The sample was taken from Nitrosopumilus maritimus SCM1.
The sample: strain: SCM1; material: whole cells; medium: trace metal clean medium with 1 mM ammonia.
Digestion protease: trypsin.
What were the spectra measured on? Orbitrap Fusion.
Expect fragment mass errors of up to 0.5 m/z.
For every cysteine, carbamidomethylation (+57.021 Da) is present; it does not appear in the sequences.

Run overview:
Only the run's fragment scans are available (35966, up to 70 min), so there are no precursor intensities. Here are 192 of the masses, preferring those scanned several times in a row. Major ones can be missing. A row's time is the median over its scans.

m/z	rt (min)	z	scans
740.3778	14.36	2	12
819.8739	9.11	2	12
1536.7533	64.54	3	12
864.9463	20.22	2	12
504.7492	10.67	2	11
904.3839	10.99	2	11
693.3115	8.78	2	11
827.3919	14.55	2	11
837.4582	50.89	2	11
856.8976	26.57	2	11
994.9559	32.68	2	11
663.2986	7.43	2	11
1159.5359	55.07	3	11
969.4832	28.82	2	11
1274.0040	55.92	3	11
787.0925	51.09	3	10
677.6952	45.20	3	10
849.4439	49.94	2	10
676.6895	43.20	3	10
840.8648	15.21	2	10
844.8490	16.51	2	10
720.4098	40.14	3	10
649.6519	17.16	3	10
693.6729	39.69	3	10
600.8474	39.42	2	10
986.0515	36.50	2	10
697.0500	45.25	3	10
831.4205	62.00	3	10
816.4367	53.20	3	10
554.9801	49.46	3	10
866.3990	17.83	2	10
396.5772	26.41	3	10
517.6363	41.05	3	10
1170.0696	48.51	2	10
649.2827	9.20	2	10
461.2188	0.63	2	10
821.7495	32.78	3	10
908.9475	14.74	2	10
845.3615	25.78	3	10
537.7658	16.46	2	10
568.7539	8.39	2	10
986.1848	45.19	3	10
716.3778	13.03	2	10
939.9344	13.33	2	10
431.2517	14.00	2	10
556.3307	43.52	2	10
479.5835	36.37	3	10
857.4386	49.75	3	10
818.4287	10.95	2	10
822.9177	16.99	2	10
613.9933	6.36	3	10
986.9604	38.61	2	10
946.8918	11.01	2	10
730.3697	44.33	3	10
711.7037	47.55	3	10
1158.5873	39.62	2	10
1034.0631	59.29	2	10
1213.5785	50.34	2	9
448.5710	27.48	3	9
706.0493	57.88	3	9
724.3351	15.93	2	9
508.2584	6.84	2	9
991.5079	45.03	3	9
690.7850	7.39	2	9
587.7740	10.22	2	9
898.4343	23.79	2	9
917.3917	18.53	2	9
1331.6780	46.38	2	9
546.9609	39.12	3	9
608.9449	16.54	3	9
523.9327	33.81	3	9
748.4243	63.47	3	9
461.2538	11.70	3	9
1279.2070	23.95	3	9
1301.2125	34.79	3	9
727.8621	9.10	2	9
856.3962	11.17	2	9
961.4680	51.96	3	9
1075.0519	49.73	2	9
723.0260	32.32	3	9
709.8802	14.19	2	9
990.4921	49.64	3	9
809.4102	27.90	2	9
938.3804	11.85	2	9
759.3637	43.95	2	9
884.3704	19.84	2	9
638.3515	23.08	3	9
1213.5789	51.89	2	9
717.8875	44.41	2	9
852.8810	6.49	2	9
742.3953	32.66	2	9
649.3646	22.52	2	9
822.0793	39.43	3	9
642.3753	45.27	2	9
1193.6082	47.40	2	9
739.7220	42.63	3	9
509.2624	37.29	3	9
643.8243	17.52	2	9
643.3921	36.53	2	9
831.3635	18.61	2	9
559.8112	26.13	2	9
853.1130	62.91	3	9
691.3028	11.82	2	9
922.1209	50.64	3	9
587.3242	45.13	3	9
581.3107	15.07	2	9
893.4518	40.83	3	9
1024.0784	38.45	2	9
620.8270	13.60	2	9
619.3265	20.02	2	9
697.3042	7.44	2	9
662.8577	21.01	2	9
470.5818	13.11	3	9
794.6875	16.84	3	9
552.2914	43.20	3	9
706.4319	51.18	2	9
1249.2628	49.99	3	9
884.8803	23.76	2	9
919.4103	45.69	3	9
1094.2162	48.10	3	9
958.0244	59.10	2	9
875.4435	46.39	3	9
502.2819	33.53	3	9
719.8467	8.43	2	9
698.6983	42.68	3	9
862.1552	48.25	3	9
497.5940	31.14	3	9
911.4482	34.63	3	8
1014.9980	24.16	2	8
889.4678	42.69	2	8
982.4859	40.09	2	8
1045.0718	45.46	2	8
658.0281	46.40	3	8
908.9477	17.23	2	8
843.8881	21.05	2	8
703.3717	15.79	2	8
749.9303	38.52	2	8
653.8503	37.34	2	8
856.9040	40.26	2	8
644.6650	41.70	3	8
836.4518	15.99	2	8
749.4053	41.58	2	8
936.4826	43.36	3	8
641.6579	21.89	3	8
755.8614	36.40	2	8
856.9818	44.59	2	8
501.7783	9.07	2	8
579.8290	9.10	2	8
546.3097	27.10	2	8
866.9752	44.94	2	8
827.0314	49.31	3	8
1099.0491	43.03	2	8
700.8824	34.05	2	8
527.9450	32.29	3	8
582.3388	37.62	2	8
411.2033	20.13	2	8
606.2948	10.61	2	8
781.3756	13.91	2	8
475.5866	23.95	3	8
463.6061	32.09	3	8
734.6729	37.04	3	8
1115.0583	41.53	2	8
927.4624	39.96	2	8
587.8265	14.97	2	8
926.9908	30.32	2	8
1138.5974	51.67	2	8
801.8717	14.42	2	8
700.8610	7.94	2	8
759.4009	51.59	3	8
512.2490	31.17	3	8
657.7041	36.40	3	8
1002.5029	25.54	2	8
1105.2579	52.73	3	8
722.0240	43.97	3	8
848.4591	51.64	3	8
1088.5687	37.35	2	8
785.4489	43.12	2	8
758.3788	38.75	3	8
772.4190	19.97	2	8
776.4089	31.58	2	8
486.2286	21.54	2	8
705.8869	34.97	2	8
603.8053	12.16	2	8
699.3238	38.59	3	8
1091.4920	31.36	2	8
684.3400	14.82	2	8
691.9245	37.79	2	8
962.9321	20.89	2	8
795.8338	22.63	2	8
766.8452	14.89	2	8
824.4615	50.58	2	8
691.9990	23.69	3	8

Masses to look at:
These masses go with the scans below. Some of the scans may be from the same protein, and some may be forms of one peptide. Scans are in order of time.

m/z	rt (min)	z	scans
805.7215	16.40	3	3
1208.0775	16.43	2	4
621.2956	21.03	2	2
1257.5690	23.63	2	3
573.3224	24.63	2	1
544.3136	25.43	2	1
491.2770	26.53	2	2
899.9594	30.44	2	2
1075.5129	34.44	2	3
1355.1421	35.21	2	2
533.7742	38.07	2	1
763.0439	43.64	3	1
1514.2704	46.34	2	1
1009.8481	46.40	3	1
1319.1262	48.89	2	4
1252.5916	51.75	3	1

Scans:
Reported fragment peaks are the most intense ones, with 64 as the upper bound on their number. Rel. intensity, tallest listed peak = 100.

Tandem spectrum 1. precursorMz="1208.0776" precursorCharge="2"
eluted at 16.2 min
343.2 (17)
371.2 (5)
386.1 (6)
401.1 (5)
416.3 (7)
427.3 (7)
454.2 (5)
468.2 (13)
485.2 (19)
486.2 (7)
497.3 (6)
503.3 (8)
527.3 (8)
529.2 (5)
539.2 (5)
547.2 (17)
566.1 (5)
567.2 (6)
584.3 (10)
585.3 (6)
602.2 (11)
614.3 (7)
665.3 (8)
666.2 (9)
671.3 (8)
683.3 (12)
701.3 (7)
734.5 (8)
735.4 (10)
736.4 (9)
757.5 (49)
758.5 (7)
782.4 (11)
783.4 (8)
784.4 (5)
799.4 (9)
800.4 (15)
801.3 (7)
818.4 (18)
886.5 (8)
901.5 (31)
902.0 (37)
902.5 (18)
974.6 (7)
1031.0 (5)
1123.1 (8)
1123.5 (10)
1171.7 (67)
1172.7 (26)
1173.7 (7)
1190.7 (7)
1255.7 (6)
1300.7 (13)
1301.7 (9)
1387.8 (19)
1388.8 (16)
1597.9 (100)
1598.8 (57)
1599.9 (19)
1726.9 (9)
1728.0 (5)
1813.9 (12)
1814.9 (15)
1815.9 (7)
Fragment annotation: y(15) at 1597.9 | y(11) at 1171.7 | y(15) 13C at 1598.8 | y(7) at 757.5 | y(11) 13C at 1172.7 | y(13) at 1387.8 | b(5)-H2O at 485.2 | b(8) at 818.4 | y(3) at 343.2 | y(13) 13C at 1388.8 | b(8)-H2O at 800.4 | y(17) 13C at 1814.9 | y(12) at 1300.7 | y(17) at 1813.9 | b(6) at 602.2 | b(6)-H2O at 584.3 | y(12) 13C at 1301.7 | y(16) at 1726.9 | y(15)(2+) at 799.4 | b(7)-H2O at 671.3 | y(8) at 886.5 | b(5) at 503.3 | b(4) at 416.3 | y(7) 13C at 758.5 | y(4)-H2O at 454.2
Suggested sequence: VNDSSVSEPISEPTSEPTSEPVK
Confidence in the match: 99%
Other contenders: none found
Source protein: Fibronectin type III domain protein (Nmar_1047, A9A3L1)

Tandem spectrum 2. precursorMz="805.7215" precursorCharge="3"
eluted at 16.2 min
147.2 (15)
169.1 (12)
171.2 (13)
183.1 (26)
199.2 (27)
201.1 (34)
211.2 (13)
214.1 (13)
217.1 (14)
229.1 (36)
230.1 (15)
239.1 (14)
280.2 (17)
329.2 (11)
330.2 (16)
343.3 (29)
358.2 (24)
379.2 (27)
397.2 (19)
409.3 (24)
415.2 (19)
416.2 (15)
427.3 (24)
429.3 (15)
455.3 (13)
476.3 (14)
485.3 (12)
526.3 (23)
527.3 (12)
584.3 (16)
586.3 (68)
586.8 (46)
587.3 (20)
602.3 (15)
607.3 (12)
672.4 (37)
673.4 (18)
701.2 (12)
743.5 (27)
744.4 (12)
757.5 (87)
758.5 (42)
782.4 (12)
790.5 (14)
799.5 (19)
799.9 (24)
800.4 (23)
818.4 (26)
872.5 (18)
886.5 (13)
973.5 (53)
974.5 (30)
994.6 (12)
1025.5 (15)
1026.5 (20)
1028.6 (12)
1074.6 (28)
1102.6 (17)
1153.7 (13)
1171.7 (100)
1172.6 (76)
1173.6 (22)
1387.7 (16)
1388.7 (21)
Same neutral mass as scan 1, at another charge and at about the same time. The peaks in common include that scan's b(6), b(8), y(3), y(7), y(8), y(11), y(13) and y(15)(2+).
Fragment annotation: y(11) at 1171.7 | y(7) at 757.5 | y(11) 13C at 1172.6 | y(11)(2+) at 586.3 | y(9) at 973.5 | y(7) 13C at 758.5 | b(7)-NH3 at 672.4 | y(9) 13C at 974.5 | y(3) at 343.3 | y(10) at 1074.6 | y(7)(2+) at 379.2 | b(8) at 818.4 | b(8)-H2O at 800.4 | y(15)(2+) at 799.5 | b(7)-NH3 13C at 673.4 | y(5)(2+) at 280.2 | y(13) at 1387.7 | b(6)-H2O at 584.3 | y(1) at 147.2 | b(6) at 602.3 | y(15)-H2O(2+) or a(8) at 790.5 | b(2) at 214.1 | y(4)-NH3 at 455.3 | y(8) at 886.5 | b(10) at 1028.6 | b(5)-H2O at 485.3 | b(3) at 329.2
Suggested sequence: VNDSSVSEPISEPTSEPTSEPVK
Confidence in the match: 99%
Other contenders: none found
Source protein: Fibronectin type III domain protein (Nmar_1047, A9A3L1)

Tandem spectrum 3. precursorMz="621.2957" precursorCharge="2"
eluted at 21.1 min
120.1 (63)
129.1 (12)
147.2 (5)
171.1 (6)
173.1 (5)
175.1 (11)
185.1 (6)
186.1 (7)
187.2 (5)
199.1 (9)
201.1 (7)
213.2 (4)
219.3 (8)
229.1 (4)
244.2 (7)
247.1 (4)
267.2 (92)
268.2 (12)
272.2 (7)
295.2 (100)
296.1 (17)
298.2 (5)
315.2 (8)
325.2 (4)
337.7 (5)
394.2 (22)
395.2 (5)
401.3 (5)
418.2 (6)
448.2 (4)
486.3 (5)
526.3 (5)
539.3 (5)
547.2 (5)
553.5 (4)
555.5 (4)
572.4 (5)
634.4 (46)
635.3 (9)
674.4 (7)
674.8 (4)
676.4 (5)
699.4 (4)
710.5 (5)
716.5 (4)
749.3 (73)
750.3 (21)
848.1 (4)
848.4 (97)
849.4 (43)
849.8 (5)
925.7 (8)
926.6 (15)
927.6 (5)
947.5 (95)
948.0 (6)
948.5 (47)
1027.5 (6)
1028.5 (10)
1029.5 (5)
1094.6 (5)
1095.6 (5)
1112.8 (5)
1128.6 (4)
Fragment annotation: b(2) at 295.2 | y(7) at 848.4 | y(8) at 947.5 | a(2) at 267.2 | y(6) at 749.3 | y(5) at 634.4 | y(7) 13C at 849.4 | b(3) at 394.2 | y(6) 13C at 750.3 | y(1) at 175.1 | y(5) 13C at 635.3 | y(3) at 418.2 | y(9) at 1094.6 | y(3)-NH3 at 401.3 | b(3) 13C at 395.2 | y(4) at 547.2 | y(9) 13C at 1095.6
Suggested sequence: FFVVDSENER
Confidence in the match: 99%
Other contenders: none found
Source protein: Fibronectin type III domain protein (Nmar_1047, A9A3L1)

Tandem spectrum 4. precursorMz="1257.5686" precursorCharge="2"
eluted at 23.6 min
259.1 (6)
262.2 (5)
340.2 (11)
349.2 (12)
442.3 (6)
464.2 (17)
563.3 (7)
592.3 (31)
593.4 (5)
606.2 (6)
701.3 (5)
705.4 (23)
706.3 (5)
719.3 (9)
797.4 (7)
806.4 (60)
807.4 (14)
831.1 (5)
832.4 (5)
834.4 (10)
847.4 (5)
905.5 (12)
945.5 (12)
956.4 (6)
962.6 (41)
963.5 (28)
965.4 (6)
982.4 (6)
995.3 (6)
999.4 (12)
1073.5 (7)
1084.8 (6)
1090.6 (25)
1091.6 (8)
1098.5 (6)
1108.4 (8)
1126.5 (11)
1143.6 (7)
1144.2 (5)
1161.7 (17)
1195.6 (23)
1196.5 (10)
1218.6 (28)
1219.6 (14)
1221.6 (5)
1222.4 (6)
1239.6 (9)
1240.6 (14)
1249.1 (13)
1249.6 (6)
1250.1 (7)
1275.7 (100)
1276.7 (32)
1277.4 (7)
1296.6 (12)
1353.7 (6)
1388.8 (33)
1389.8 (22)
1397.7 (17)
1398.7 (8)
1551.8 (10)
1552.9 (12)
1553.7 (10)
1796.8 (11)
Fragment annotation: y(13) at 1275.7 | y(7) at 806.4 | y(9) at 962.6 | y(14) at 1388.8 | y(13) 13C at 1276.7 | y(5) at 592.3 | y(12) at 1218.6 | y(10) at 1090.6 | y(6) at 705.4 | y(14) 13C at 1389.8 | y(11) at 1161.7 | y(4) at 464.2 | y(12) 13C at 1219.6 | y(7) 13C at 807.4 | b(13) at 1296.6 | y(3) at 349.2 | y(8) at 905.5 | y(9)-NH3 or b(10)-H2O at 945.5 | b(11) at 1126.5 | b(9) at 834.4 | y(15) at 1551.8 | b(8) at 719.3 | b(12) at 1239.6 | b(11)-H2O at 1108.4 | y(10) 13C at 1091.6 | y(10)-NH3 at 1073.5 | y(11)-H2O at 1143.6 | b(5)-H2O at 442.3 | b(14) at 1353.7 | a(11) at 1098.5 | y(2) at 262.2 | y(5) 13C at 593.4 | y(6) 13C at 706.3 | b(12)-H2O at 1221.6 | b(8)-H2O at 701.3
Suggested sequence: LGSSDSGDDEYLGGAQGVTIQDSSR
Confidence in the match: 99%
Other contenders: none found
Source protein: Fibronectin type III domain protein (Nmar_1047, A9A3L1)

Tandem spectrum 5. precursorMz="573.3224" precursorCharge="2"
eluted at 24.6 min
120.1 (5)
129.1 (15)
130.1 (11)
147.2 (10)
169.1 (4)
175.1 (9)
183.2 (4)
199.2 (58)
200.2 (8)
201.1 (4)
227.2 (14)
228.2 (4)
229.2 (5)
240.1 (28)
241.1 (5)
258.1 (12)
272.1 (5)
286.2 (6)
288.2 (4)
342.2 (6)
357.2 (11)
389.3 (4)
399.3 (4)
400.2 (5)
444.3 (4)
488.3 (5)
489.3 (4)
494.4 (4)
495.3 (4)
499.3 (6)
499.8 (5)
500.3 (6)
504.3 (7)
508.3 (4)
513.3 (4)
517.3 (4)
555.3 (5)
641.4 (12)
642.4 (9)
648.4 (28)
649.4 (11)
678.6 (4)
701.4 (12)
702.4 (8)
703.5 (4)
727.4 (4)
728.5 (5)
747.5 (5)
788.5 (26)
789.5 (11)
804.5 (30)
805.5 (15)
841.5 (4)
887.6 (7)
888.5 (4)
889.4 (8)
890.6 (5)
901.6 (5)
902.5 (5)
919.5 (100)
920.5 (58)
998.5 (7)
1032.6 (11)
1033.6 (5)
Fragment annotation: y(8) at 919.5 | a(2) at 199.2 | y(8) 13C at 920.5 | y(7) at 804.5 | y(5) at 648.4 | y(7) 13C at 805.5 | b(2) at 227.2 | y(5) 13C at 649.4 | y(9) at 1032.6 | y(1) at 175.1 | b(3) at 342.2 | y(6) at 747.5 | y(8)-NH3 at 902.5 | y(4) at 488.3 | y(8)-H2O at 901.6 | y(9) 13C at 1033.6 | y(2) at 288.2 | b(4) at 399.3
Suggested sequence: LIDGVCTVIR
Confidence in the match: 99%
Other contenders: none found
Source protein: Fibronectin type III domain protein (Nmar_1047, A9A3L1)

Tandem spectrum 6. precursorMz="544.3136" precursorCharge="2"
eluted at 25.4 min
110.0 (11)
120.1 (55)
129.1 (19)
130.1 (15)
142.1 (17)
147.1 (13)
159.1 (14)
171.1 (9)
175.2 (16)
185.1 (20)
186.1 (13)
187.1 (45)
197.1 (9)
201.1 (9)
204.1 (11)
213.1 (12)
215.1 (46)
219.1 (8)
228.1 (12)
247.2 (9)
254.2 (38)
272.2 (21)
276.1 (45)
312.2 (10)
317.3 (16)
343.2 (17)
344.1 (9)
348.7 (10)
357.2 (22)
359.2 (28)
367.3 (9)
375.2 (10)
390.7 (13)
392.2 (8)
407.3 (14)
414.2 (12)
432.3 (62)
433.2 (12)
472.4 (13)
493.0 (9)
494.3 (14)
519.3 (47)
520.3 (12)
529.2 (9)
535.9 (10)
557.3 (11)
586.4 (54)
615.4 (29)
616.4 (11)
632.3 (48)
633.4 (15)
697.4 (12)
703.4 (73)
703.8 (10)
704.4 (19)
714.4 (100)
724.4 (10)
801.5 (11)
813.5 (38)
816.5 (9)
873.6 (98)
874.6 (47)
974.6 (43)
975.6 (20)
Fragment annotation: y(9) at 873.6 | y(7) at 703.4 | y(4) at 432.3 | y(6) at 632.3 | y(9) 13C at 874.6 | y(5) at 519.3 | b(2) at 215.1 | a(2) at 187.1 | y(10) at 974.6 | b(3)-H2O at 254.2 | y(6)-NH3 at 615.4 | a(4) at 357.2 | b(3) at 272.2 | y(10) 13C at 975.6 | y(1)-H2O at 129.1 | y(6) 13C at 633.4 | y(1) at 147.1 | y(4)-H2O at 414.2 | y(4) 13C at 433.2 | y(5) 13C at 520.3 | y(2) at 204.1 | y(6)-NH3 13C at 616.4 | b(2)-H2O at 197.1 | y(8) at 816.5 | b(4)-H2O at 367.3
Suggested sequence: ITGLALSPMGK
Confidence in the match: 99%
Other contenders: none found
Source protein: Fibronectin type III domain protein (Nmar_1047, A9A3L1)

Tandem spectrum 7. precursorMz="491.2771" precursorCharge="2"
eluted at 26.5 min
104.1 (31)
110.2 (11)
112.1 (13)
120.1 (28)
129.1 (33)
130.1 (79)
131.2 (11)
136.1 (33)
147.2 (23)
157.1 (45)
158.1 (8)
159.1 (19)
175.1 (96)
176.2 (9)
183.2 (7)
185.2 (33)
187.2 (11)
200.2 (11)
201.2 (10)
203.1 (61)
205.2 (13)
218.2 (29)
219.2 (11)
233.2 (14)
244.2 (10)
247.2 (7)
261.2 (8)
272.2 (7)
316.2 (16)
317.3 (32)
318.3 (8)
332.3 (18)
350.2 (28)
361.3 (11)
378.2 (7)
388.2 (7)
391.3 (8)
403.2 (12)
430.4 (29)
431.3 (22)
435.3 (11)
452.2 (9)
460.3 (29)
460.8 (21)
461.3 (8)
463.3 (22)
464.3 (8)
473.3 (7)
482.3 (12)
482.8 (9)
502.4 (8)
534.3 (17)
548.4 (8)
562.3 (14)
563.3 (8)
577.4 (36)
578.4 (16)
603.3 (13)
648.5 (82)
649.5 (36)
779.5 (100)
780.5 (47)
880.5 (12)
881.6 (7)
Fragment annotation: y(7) at 779.5 | a(2) at 175.1 | y(6) at 648.5 | y(1)-NH3 at 130.1 | b(2) at 203.1 | y(7) 13C at 780.5 | y(6) 13C at 649.5 | y(5) at 577.4 | b(2)-H2O at 185.2 | y(1)-H2O at 129.1 | y(3) at 317.3 | immonium M at 104.1 | y(4) at 430.4 | y(2) at 218.2 | immonium F at 120.1 | y(1) at 147.2 | b(5)-H2O at 534.3 | y(5) 13C at 578.4 | b(3)-H2O at 316.2 | y(8) at 880.5 | prec-H2O(2+) at 482.3 | y(2)-H2O at 200.2 | y(8) 13C at 881.6 | b(4)-NH3 at 388.2
Suggested sequence: TTMAFLVAK
Confidence in the match: 99%
Other contenders: none found
Source protein: AAA ATPase central domain protein (Nmar_0270, A9A338)

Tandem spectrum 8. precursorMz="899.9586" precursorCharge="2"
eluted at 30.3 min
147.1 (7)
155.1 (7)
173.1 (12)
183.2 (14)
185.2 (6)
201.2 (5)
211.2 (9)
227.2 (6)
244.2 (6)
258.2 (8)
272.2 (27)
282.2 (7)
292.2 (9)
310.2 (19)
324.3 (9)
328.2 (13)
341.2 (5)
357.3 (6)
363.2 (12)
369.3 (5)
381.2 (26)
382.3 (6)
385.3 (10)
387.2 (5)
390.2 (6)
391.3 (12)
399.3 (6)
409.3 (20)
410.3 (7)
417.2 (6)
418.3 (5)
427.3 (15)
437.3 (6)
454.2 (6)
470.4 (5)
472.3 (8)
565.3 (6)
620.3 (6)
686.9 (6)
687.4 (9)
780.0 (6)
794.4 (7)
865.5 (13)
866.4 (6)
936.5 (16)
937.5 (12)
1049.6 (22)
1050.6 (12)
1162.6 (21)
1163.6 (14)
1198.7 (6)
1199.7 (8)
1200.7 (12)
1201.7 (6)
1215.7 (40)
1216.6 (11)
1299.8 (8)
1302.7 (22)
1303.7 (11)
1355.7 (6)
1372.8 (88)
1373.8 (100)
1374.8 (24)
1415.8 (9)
Fragment annotation: y(13) at 1372.8 | y(10) at 1049.6 | y(11) at 1162.6 | b(4)-H2O at 409.3 | b(3)-H2O at 310.2 | y(9) at 936.5 | b(4) at 427.3 | y(11) 13C at 1163.6 | y(8) at 865.5 | b(3) at 328.2 | y(10) 13C at 1050.6 | y(9) 13C at 937.5 | y(7) at 794.4 | y(1) at 147.1 | y(8) 13C at 866.4 | b(2) at 227.2 | y(13)(2+) at 686.9 | y(2)-H2O at 244.2 | a(4) at 399.3 | y(13)-NH3 at 1355.7 | y(5) at 565.3
Suggested sequence: EPTVPIILAANDDTSDK
Confidence in the match: 99%
Other contenders: none found
Source protein: AAA ATPase central domain protein (Nmar_0270, A9A338)

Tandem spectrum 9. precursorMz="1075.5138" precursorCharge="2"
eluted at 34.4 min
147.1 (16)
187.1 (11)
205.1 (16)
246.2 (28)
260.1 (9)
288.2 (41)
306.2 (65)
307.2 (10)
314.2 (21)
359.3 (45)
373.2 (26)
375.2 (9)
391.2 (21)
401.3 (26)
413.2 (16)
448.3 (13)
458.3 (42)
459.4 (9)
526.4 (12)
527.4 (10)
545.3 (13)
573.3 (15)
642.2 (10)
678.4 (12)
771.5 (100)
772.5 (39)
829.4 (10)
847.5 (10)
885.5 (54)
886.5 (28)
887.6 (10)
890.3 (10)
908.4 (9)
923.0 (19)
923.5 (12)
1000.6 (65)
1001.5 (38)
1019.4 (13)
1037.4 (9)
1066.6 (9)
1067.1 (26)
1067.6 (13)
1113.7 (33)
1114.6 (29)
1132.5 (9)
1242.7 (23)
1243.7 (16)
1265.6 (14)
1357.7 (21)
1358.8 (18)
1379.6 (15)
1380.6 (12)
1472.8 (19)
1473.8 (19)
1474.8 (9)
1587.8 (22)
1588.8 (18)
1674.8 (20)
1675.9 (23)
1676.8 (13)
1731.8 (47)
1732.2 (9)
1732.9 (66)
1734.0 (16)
Fragment annotation: y(7) at 771.5 | y(9) at 1000.6 | b(3) at 306.2 | y(8) at 885.5 | y(16) at 1731.8 | y(3) at 359.3 | y(4) or b(5)-H2O at 458.3 | b(3)-H2O at 288.2 | y(7) 13C at 772.5 | y(9) 13C at 1001.5 | y(10) at 1113.7 | y(10) 13C at 1114.6 | y(2) at 246.2 | y(8) 13C at 886.5 | b(4)-H2O at 401.3 | y(11) at 1242.7 | y(15) 13C at 1675.9 | y(14) at 1587.8 | a(4) at 391.2 | y(12) at 1357.7 | y(15) at 1674.8 | y(13) 13C at 1473.8 | y(13) at 1472.8 | y(17)(2+) at 923.0 | y(14) 13C at 1588.8 | y(12) 13C at 1358.8 | y(1) at 147.1 | y(11) 13C at 1243.7 | b(2) at 205.1 | b(13) at 1379.6 | y(5) at 573.3 | b(12) at 1265.6 | b(10)-H2O at 1019.4 | a(5) at 448.3 | b(6)-H2O at 545.3 | b(7) at 678.4 | b(13) 13C at 1380.6 | b(2)-H2O at 187.1 | b(9)-H2O at 890.3 | b(10) at 1037.4 | prec-H2O(2+) at 1066.6 | b(11)-H2O at 1132.5 | b(9) at 908.4
Suggested sequence: FGTLGSDDDELDNPTDVIVK
Confidence in the match: 99%
Other contenders: none found
Source protein: Fibronectin type III domain protein (Nmar_1047, A9A3L1)

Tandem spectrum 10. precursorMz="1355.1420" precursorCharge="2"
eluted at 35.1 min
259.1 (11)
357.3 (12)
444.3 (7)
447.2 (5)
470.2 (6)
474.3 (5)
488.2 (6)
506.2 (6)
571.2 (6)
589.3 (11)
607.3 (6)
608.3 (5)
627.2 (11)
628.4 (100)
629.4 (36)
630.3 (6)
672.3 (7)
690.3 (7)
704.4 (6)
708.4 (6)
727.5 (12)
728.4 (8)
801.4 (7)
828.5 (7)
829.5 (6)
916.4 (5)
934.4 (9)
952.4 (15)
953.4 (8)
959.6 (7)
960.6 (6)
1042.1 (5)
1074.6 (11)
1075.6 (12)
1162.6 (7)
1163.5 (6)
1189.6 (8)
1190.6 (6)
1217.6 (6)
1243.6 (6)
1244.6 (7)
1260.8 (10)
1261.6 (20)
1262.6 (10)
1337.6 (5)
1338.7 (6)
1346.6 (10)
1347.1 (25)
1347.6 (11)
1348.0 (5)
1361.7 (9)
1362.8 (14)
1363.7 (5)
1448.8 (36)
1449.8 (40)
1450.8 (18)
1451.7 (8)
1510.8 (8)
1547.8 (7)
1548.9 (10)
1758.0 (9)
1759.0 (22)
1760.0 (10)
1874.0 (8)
Fragment annotation: y(6) at 628.4 | b(14) at 1449.8 | y(6) 13C at 629.4 | y(14) at 1448.8 | b(12) at 1261.6 | b(14) 13C at 1450.8 | b(9) at 952.4 | y(7) at 727.5 | y(3) at 357.3 | b(6)-H2O at 589.3 | y(10) at 1074.6 | y(12) at 1260.8 | b(12) 13C at 1262.6 | b(9)-H2O at 934.4 | y(17) at 1758.0 | y(13) at 1361.7 | b(9) 13C at 953.4 | y(8) at 828.5 | y(4) at 444.3 | y(15) at 1547.8 | y(9) at 959.6 | b(12)-NH3 at 1244.6 | b(7)-H2O at 690.3 | b(11) at 1162.6 | b(5) at 506.2 | b(7) at 708.4 | b(6) at 607.3 | b(12)-H2O at 1243.6 | b(5)-H2O at 488.2 | b(11) 13C at 1163.5
Suggested sequence: SDSTDTTEDPLVSTSVDMTVPSSPIK
Confidence in the match: 99%
Other contenders: none found
Source protein: Fibronectin type III domain protein (Nmar_1047, A9A3L1)

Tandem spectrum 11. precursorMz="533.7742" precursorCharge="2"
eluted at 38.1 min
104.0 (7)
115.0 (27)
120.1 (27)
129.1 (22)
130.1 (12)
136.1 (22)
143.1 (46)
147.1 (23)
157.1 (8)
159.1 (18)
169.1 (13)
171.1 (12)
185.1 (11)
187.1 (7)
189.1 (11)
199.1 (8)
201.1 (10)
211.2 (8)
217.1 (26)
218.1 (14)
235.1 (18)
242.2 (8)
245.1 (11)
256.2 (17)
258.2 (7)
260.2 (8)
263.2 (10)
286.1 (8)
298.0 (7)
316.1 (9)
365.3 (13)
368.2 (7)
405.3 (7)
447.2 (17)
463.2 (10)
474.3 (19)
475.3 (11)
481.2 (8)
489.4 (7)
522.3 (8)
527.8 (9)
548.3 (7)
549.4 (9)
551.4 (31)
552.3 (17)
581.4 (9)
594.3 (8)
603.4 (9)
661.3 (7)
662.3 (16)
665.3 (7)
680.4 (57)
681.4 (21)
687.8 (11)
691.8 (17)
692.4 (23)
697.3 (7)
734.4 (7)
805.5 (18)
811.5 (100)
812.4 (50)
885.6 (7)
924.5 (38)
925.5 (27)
Fragment annotation: y(6) at 811.5 | y(5) at 680.4 | y(6) 13C at 812.4 | b(2) at 143.1 | y(7) at 924.5 | y(4) at 551.4 | a(2) at 115.0 | immonium F at 120.1 | y(7) 13C at 925.5 | y(1) at 147.1 | y(1)-H2O at 129.1 | y(5) 13C at 681.4 | immonium W at 159.1 | b(3) at 256.2 | y(5)-H2O at 662.3 | y(2) at 218.1 | y(3) at 365.3 | y(2)-NH3 at 201.1 | immonium M at 104.0 | y(8)-H2O(2+) at 489.4
Suggested sequence: AAIMEWFAK
Confidence in the match: 99%
Other contenders: none found
Source protein: AAA ATPase central domain protein (Nmar_0270, A9A338)

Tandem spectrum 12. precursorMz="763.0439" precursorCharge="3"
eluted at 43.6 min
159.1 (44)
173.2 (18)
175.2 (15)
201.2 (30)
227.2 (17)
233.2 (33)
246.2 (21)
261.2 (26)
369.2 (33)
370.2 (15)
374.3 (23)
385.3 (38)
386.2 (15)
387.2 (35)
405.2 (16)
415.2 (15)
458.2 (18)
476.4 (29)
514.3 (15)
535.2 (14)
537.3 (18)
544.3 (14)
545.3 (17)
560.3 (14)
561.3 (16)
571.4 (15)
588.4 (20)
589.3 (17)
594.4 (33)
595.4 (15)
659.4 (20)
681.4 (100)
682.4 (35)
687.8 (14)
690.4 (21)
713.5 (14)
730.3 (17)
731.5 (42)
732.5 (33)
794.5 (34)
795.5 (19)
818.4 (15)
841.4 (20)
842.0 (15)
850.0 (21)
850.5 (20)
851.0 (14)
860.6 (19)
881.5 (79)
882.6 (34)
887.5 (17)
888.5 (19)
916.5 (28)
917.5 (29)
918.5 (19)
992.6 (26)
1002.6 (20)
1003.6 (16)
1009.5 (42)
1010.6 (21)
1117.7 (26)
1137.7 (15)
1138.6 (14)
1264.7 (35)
Fragment annotation: y(6) at 681.4 | y(8) at 881.5 | immonium W at 159.1 | y(9) at 1009.5 | b(3) at 387.2 | y(6) 13C at 682.4 | y(8) 13C at 882.6 | y(7) at 794.5 | b(3)-H2O at 369.2 | y(5) at 594.4 | b(2) at 201.2 | y(9)-NH3 at 992.6 | y(3) at 374.3 | y(9) 13C at 1010.6 | y(15)(2+) at 850.0 | y(7) 13C at 795.5 | a(2) at 173.2 | y(4) at 537.3 | b(5)-H2O at 571.4 | y(5) 13C at 595.4 | y(10) at 1137.7
Suggested sequence: LSWMAPSETFQQSISGYNIK
Confidence in the match: 99%
Other contenders: none found
Source protein: Fibronectin type III domain protein (Nmar_1047, A9A3L1)

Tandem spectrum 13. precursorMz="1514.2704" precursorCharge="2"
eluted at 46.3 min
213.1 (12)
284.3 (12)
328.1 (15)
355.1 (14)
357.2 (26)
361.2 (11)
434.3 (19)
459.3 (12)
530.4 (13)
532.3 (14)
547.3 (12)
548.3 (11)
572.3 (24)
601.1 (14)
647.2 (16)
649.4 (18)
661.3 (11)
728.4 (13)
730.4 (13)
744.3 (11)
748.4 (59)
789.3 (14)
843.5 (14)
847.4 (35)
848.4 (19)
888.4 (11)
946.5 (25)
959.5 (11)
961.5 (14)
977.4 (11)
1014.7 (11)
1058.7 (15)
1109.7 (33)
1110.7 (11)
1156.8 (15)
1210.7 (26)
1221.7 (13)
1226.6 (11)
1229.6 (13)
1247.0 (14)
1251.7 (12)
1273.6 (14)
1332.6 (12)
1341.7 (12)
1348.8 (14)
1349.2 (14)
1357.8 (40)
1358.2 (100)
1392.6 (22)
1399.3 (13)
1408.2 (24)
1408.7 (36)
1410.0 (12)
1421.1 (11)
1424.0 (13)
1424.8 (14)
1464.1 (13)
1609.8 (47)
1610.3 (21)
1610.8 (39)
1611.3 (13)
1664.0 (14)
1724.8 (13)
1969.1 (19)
Fragment annotation: y(7) at 748.4 | y(15) at 1609.8 | y(26)(2+) at 1357.8 | y(8) at 847.4 | y(10) at 1109.7 | y(11) at 1210.7 | y(9) at 946.5 | y(27)(2+) at 1408.2 | y(4) at 434.3 | y(19) at 1969.1 | y(8) 13C at 848.4 | y(13) at 1424.8 | y(26)-H2O(2+) at 1348.8 | y(27)-H2O(2+) at 1399.3 | b(7) at 730.4 | b(2) at 213.1 | y(5) at 547.3 | y(6) at 661.3 | y(10) 13C at 1110.7
Suggested sequence: VLTPGVYDDVGSTNGQTLTYVVSNLATDK
Confidence in the match: 99%
Other contenders: none found
Source protein: Fibronectin type III domain protein (Nmar_1047, A9A3L1)

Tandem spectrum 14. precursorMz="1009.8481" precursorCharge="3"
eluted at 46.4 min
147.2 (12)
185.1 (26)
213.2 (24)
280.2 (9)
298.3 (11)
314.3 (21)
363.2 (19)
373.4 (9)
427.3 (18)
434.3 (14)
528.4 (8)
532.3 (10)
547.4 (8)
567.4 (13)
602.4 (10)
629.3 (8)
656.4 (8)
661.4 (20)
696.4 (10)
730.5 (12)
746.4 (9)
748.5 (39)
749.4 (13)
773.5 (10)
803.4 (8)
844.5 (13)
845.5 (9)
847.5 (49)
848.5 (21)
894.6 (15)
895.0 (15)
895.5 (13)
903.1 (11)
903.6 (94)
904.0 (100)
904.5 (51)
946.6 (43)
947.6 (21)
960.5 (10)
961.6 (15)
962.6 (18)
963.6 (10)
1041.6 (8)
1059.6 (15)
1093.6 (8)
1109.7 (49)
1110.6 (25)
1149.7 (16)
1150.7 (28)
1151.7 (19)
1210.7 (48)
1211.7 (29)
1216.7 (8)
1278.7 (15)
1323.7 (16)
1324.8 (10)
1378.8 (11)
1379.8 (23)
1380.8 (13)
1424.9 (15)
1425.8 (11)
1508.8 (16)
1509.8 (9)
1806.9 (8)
Same neutral mass as scan 13, in a different charge state and at about the same time. The peaks in common include scan 13's y(5), y(6), y(7), y(8), y(9), y(10), y(11) and y(13).
Fragment annotation: y(17)-H2O(2+) at 904.0 | y(8) at 847.5 | y(10) at 1109.7 | y(11) at 1210.7 | y(9) at 946.6 | y(7) at 748.5 | y(11) 13C at 1211.7 | a(2) at 185.1 | y(10) 13C at 1110.6 | b(2) at 213.2 | b(3) at 314.3 | y(8) 13C at 848.5 | y(9) 13C at 947.6 | y(6) at 661.4 | y(3) at 363.2 | y(12) at 1323.7 | y(22)(2+) at 1149.7 | b(10) at 1059.6 | y(13) at 1424.9 | y(4) at 434.3 | b(6) at 567.4 | y(7) 13C at 749.4 | b(7) at 730.5 | y(1) at 147.2 | y(13) 13C at 1425.8 | b(12)(2+) at 602.4 | y(12) 13C at 1324.8 | b(9) at 960.5 | y(5) at 547.4 | b(20)(2+) or b(10)-H2O at 1041.6 | y(17)-H2O at 1806.9
Suggested sequence: VLTPGVYDDVGSTNGQTLTYVVSNLATDK
Confidence in the match: 99%
Other contenders: none found
Source protein: Fibronectin type III domain protein (Nmar_1047, A9A3L1)

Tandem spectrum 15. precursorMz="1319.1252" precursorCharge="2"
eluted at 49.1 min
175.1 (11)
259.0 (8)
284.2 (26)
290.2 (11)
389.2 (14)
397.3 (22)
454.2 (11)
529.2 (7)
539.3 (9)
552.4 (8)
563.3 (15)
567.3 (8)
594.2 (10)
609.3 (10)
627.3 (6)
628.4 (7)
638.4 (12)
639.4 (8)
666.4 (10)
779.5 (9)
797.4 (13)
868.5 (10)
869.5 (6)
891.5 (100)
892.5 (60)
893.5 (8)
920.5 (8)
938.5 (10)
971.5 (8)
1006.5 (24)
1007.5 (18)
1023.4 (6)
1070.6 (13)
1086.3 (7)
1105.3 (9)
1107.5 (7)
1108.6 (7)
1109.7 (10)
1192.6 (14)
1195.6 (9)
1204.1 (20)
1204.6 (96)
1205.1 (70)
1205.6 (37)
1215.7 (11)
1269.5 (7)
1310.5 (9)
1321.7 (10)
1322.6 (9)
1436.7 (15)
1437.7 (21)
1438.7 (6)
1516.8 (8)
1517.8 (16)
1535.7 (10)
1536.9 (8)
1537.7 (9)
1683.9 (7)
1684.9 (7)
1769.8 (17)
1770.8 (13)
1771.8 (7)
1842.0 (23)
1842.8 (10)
Fragment annotation: y(7) at 891.5 | y(7) 13C at 892.5 | y(8) at 1006.5 | y(22)(2+) at 1204.1 | y(8) 13C at 1007.5 | y(15) at 1769.8 | y(12) at 1436.7 | y(3) at 389.2 | y(10) at 1192.6 | b(8) at 797.4 | y(15) 13C at 1770.8 | y(1) at 175.1 | y(2) at 290.2 | y(13) at 1535.7 | y(11) at 1321.7 | y(5) or b(7)-H2O at 666.4 | b(10)-NH3 at 938.5 | b(9) at 868.5 | b(6)-H2O at 609.3 | y(11) 13C at 1322.6 | b(8)-H2O at 779.5 | y(4) at 552.4 | y(13) 13C at 1536.9 | b(9) 13C at 869.5 | b(6) at 627.3
Suggested sequence: TEPGELGLASFVDESVDPQNYVDR
Confidence in the match: 99%
Other contenders: none found
Source protein: Fibronectin type III domain protein (Nmar_1047, A9A3L1)

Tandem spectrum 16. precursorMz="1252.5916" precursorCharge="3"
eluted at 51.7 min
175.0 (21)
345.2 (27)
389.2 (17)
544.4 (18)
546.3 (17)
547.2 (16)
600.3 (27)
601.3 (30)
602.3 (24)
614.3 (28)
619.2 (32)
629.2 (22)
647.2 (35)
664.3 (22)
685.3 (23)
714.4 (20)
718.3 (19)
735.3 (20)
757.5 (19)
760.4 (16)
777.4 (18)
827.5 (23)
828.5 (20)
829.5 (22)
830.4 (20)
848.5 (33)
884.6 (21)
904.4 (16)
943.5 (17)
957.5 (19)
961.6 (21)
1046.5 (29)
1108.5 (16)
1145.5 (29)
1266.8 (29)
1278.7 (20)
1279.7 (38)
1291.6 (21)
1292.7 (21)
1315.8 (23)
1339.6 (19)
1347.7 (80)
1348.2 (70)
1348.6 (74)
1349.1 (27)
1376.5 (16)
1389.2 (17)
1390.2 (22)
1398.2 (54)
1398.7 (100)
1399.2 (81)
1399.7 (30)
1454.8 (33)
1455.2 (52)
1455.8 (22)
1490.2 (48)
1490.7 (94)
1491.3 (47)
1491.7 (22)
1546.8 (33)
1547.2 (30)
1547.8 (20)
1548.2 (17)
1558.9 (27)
Fragment annotation: y(24)(2+) at 1347.7 | y(25)(2+) at 1398.2 | y(27)(2+) at 1490.2 | b(6)-NH3 at 647.2 | y(28)(2+) at 1546.8 | b(8) at 848.5 | y(26)(2+) at 1454.8 | y(5)(2+) at 345.2 | b(6) at 664.3 | b(9) at 961.6 | y(1) at 175.0 | y(11) 13C at 1292.7 | y(11) at 1291.6 | b(7) at 777.4 | b(9)-H2O at 943.5 | y(25)-H2O(2+) at 1389.2 | b(7)-NH3 or b(15)(2+) at 760.4
Suggested sequence: IGSENYIAITPDASSNVFSFVHDGLSESETYSYR
Confidence in the match: 60%
Other contenders: none found
Source protein: Fibronectin type III domain protein (Nmar_1047, A9A3L1), if the peptide is right

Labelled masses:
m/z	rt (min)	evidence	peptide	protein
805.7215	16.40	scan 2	VNDSSVSEPISEPTSEPTSEPVK	Fibronectin type III domain protein (A9A3L1)
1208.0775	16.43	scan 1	VNDSSVSEPISEPTSEPTSEPVK	Fibronectin type III domain protein (A9A3L1)
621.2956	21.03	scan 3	FFVVDSENER	Fibronectin type III domain protein (A9A3L1)
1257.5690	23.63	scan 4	LGSSDSGDDEYLGGAQGVTIQDSSR	Fibronectin type III domain protein (A9A3L1)
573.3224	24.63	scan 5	LIDGVCTVIR	Fibronectin type III domain protein (A9A3L1)
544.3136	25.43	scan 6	ITGLALSPMGK	Fibronectin type III domain protein (A9A3L1)
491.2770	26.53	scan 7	TTMAFLVAK	AAA ATPase central domain protein (A9A338)
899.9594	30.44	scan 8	EPTVPIILAANDDTSDK	AAA ATPase central domain protein (A9A338)
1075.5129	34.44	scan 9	FGTLGSDDDELDNPTDVIVK	Fibronectin type III domain protein (A9A3L1)
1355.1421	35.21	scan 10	SDSTDTTEDPLVSTSVDMTVPSSPIK	Fibronectin type III domain protein (A9A3L1)
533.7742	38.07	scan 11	AAIMEWFAK	AAA ATPase central domain protein (A9A338)
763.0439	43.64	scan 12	LSWMAPSETFQQSISGYNIK	Fibronectin type III domain protein (A9A3L1)
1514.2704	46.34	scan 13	VLTPGVYDDVGSTNGQTLTYVVSNLATDK	Fibronectin type III domain protein (A9A3L1)
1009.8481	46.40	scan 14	VLTPGVYDDVGSTNGQTLTYVVSNLATDK	Fibronectin type III domain protein (A9A3L1)
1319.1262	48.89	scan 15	TEPGELGLASFVDESVDPQNYVDR	Fibronectin type III domain protein (A9A3L1)
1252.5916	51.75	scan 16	IGSENYIAITPDASSNVFSFVHDGLSESETYSYR (uncertain)	Fibronectin type III domain protein (A9A3L1), if the peptide is right

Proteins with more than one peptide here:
- Scans 1, 2, 3, 4, 5, 6, 9, 10, 12, 13, 14 and 15: 10 peptides of Fibronectin type III domain protein (Nmar_1047, A9A3L1). These scans cover residues 18-37, 107-116, 130-154, 468-487, 489-517, 544-569, 659-669, 746-792 and 888-897 of its 903 residues. Scan 16 may belong here too.
- Scans 7, 8 and 11: 3 peptides of AAA ATPase central domain protein (Nmar_0270, A9A338). These scans cover residues 22-30, 49-57 and 122-138 of its 385 residues.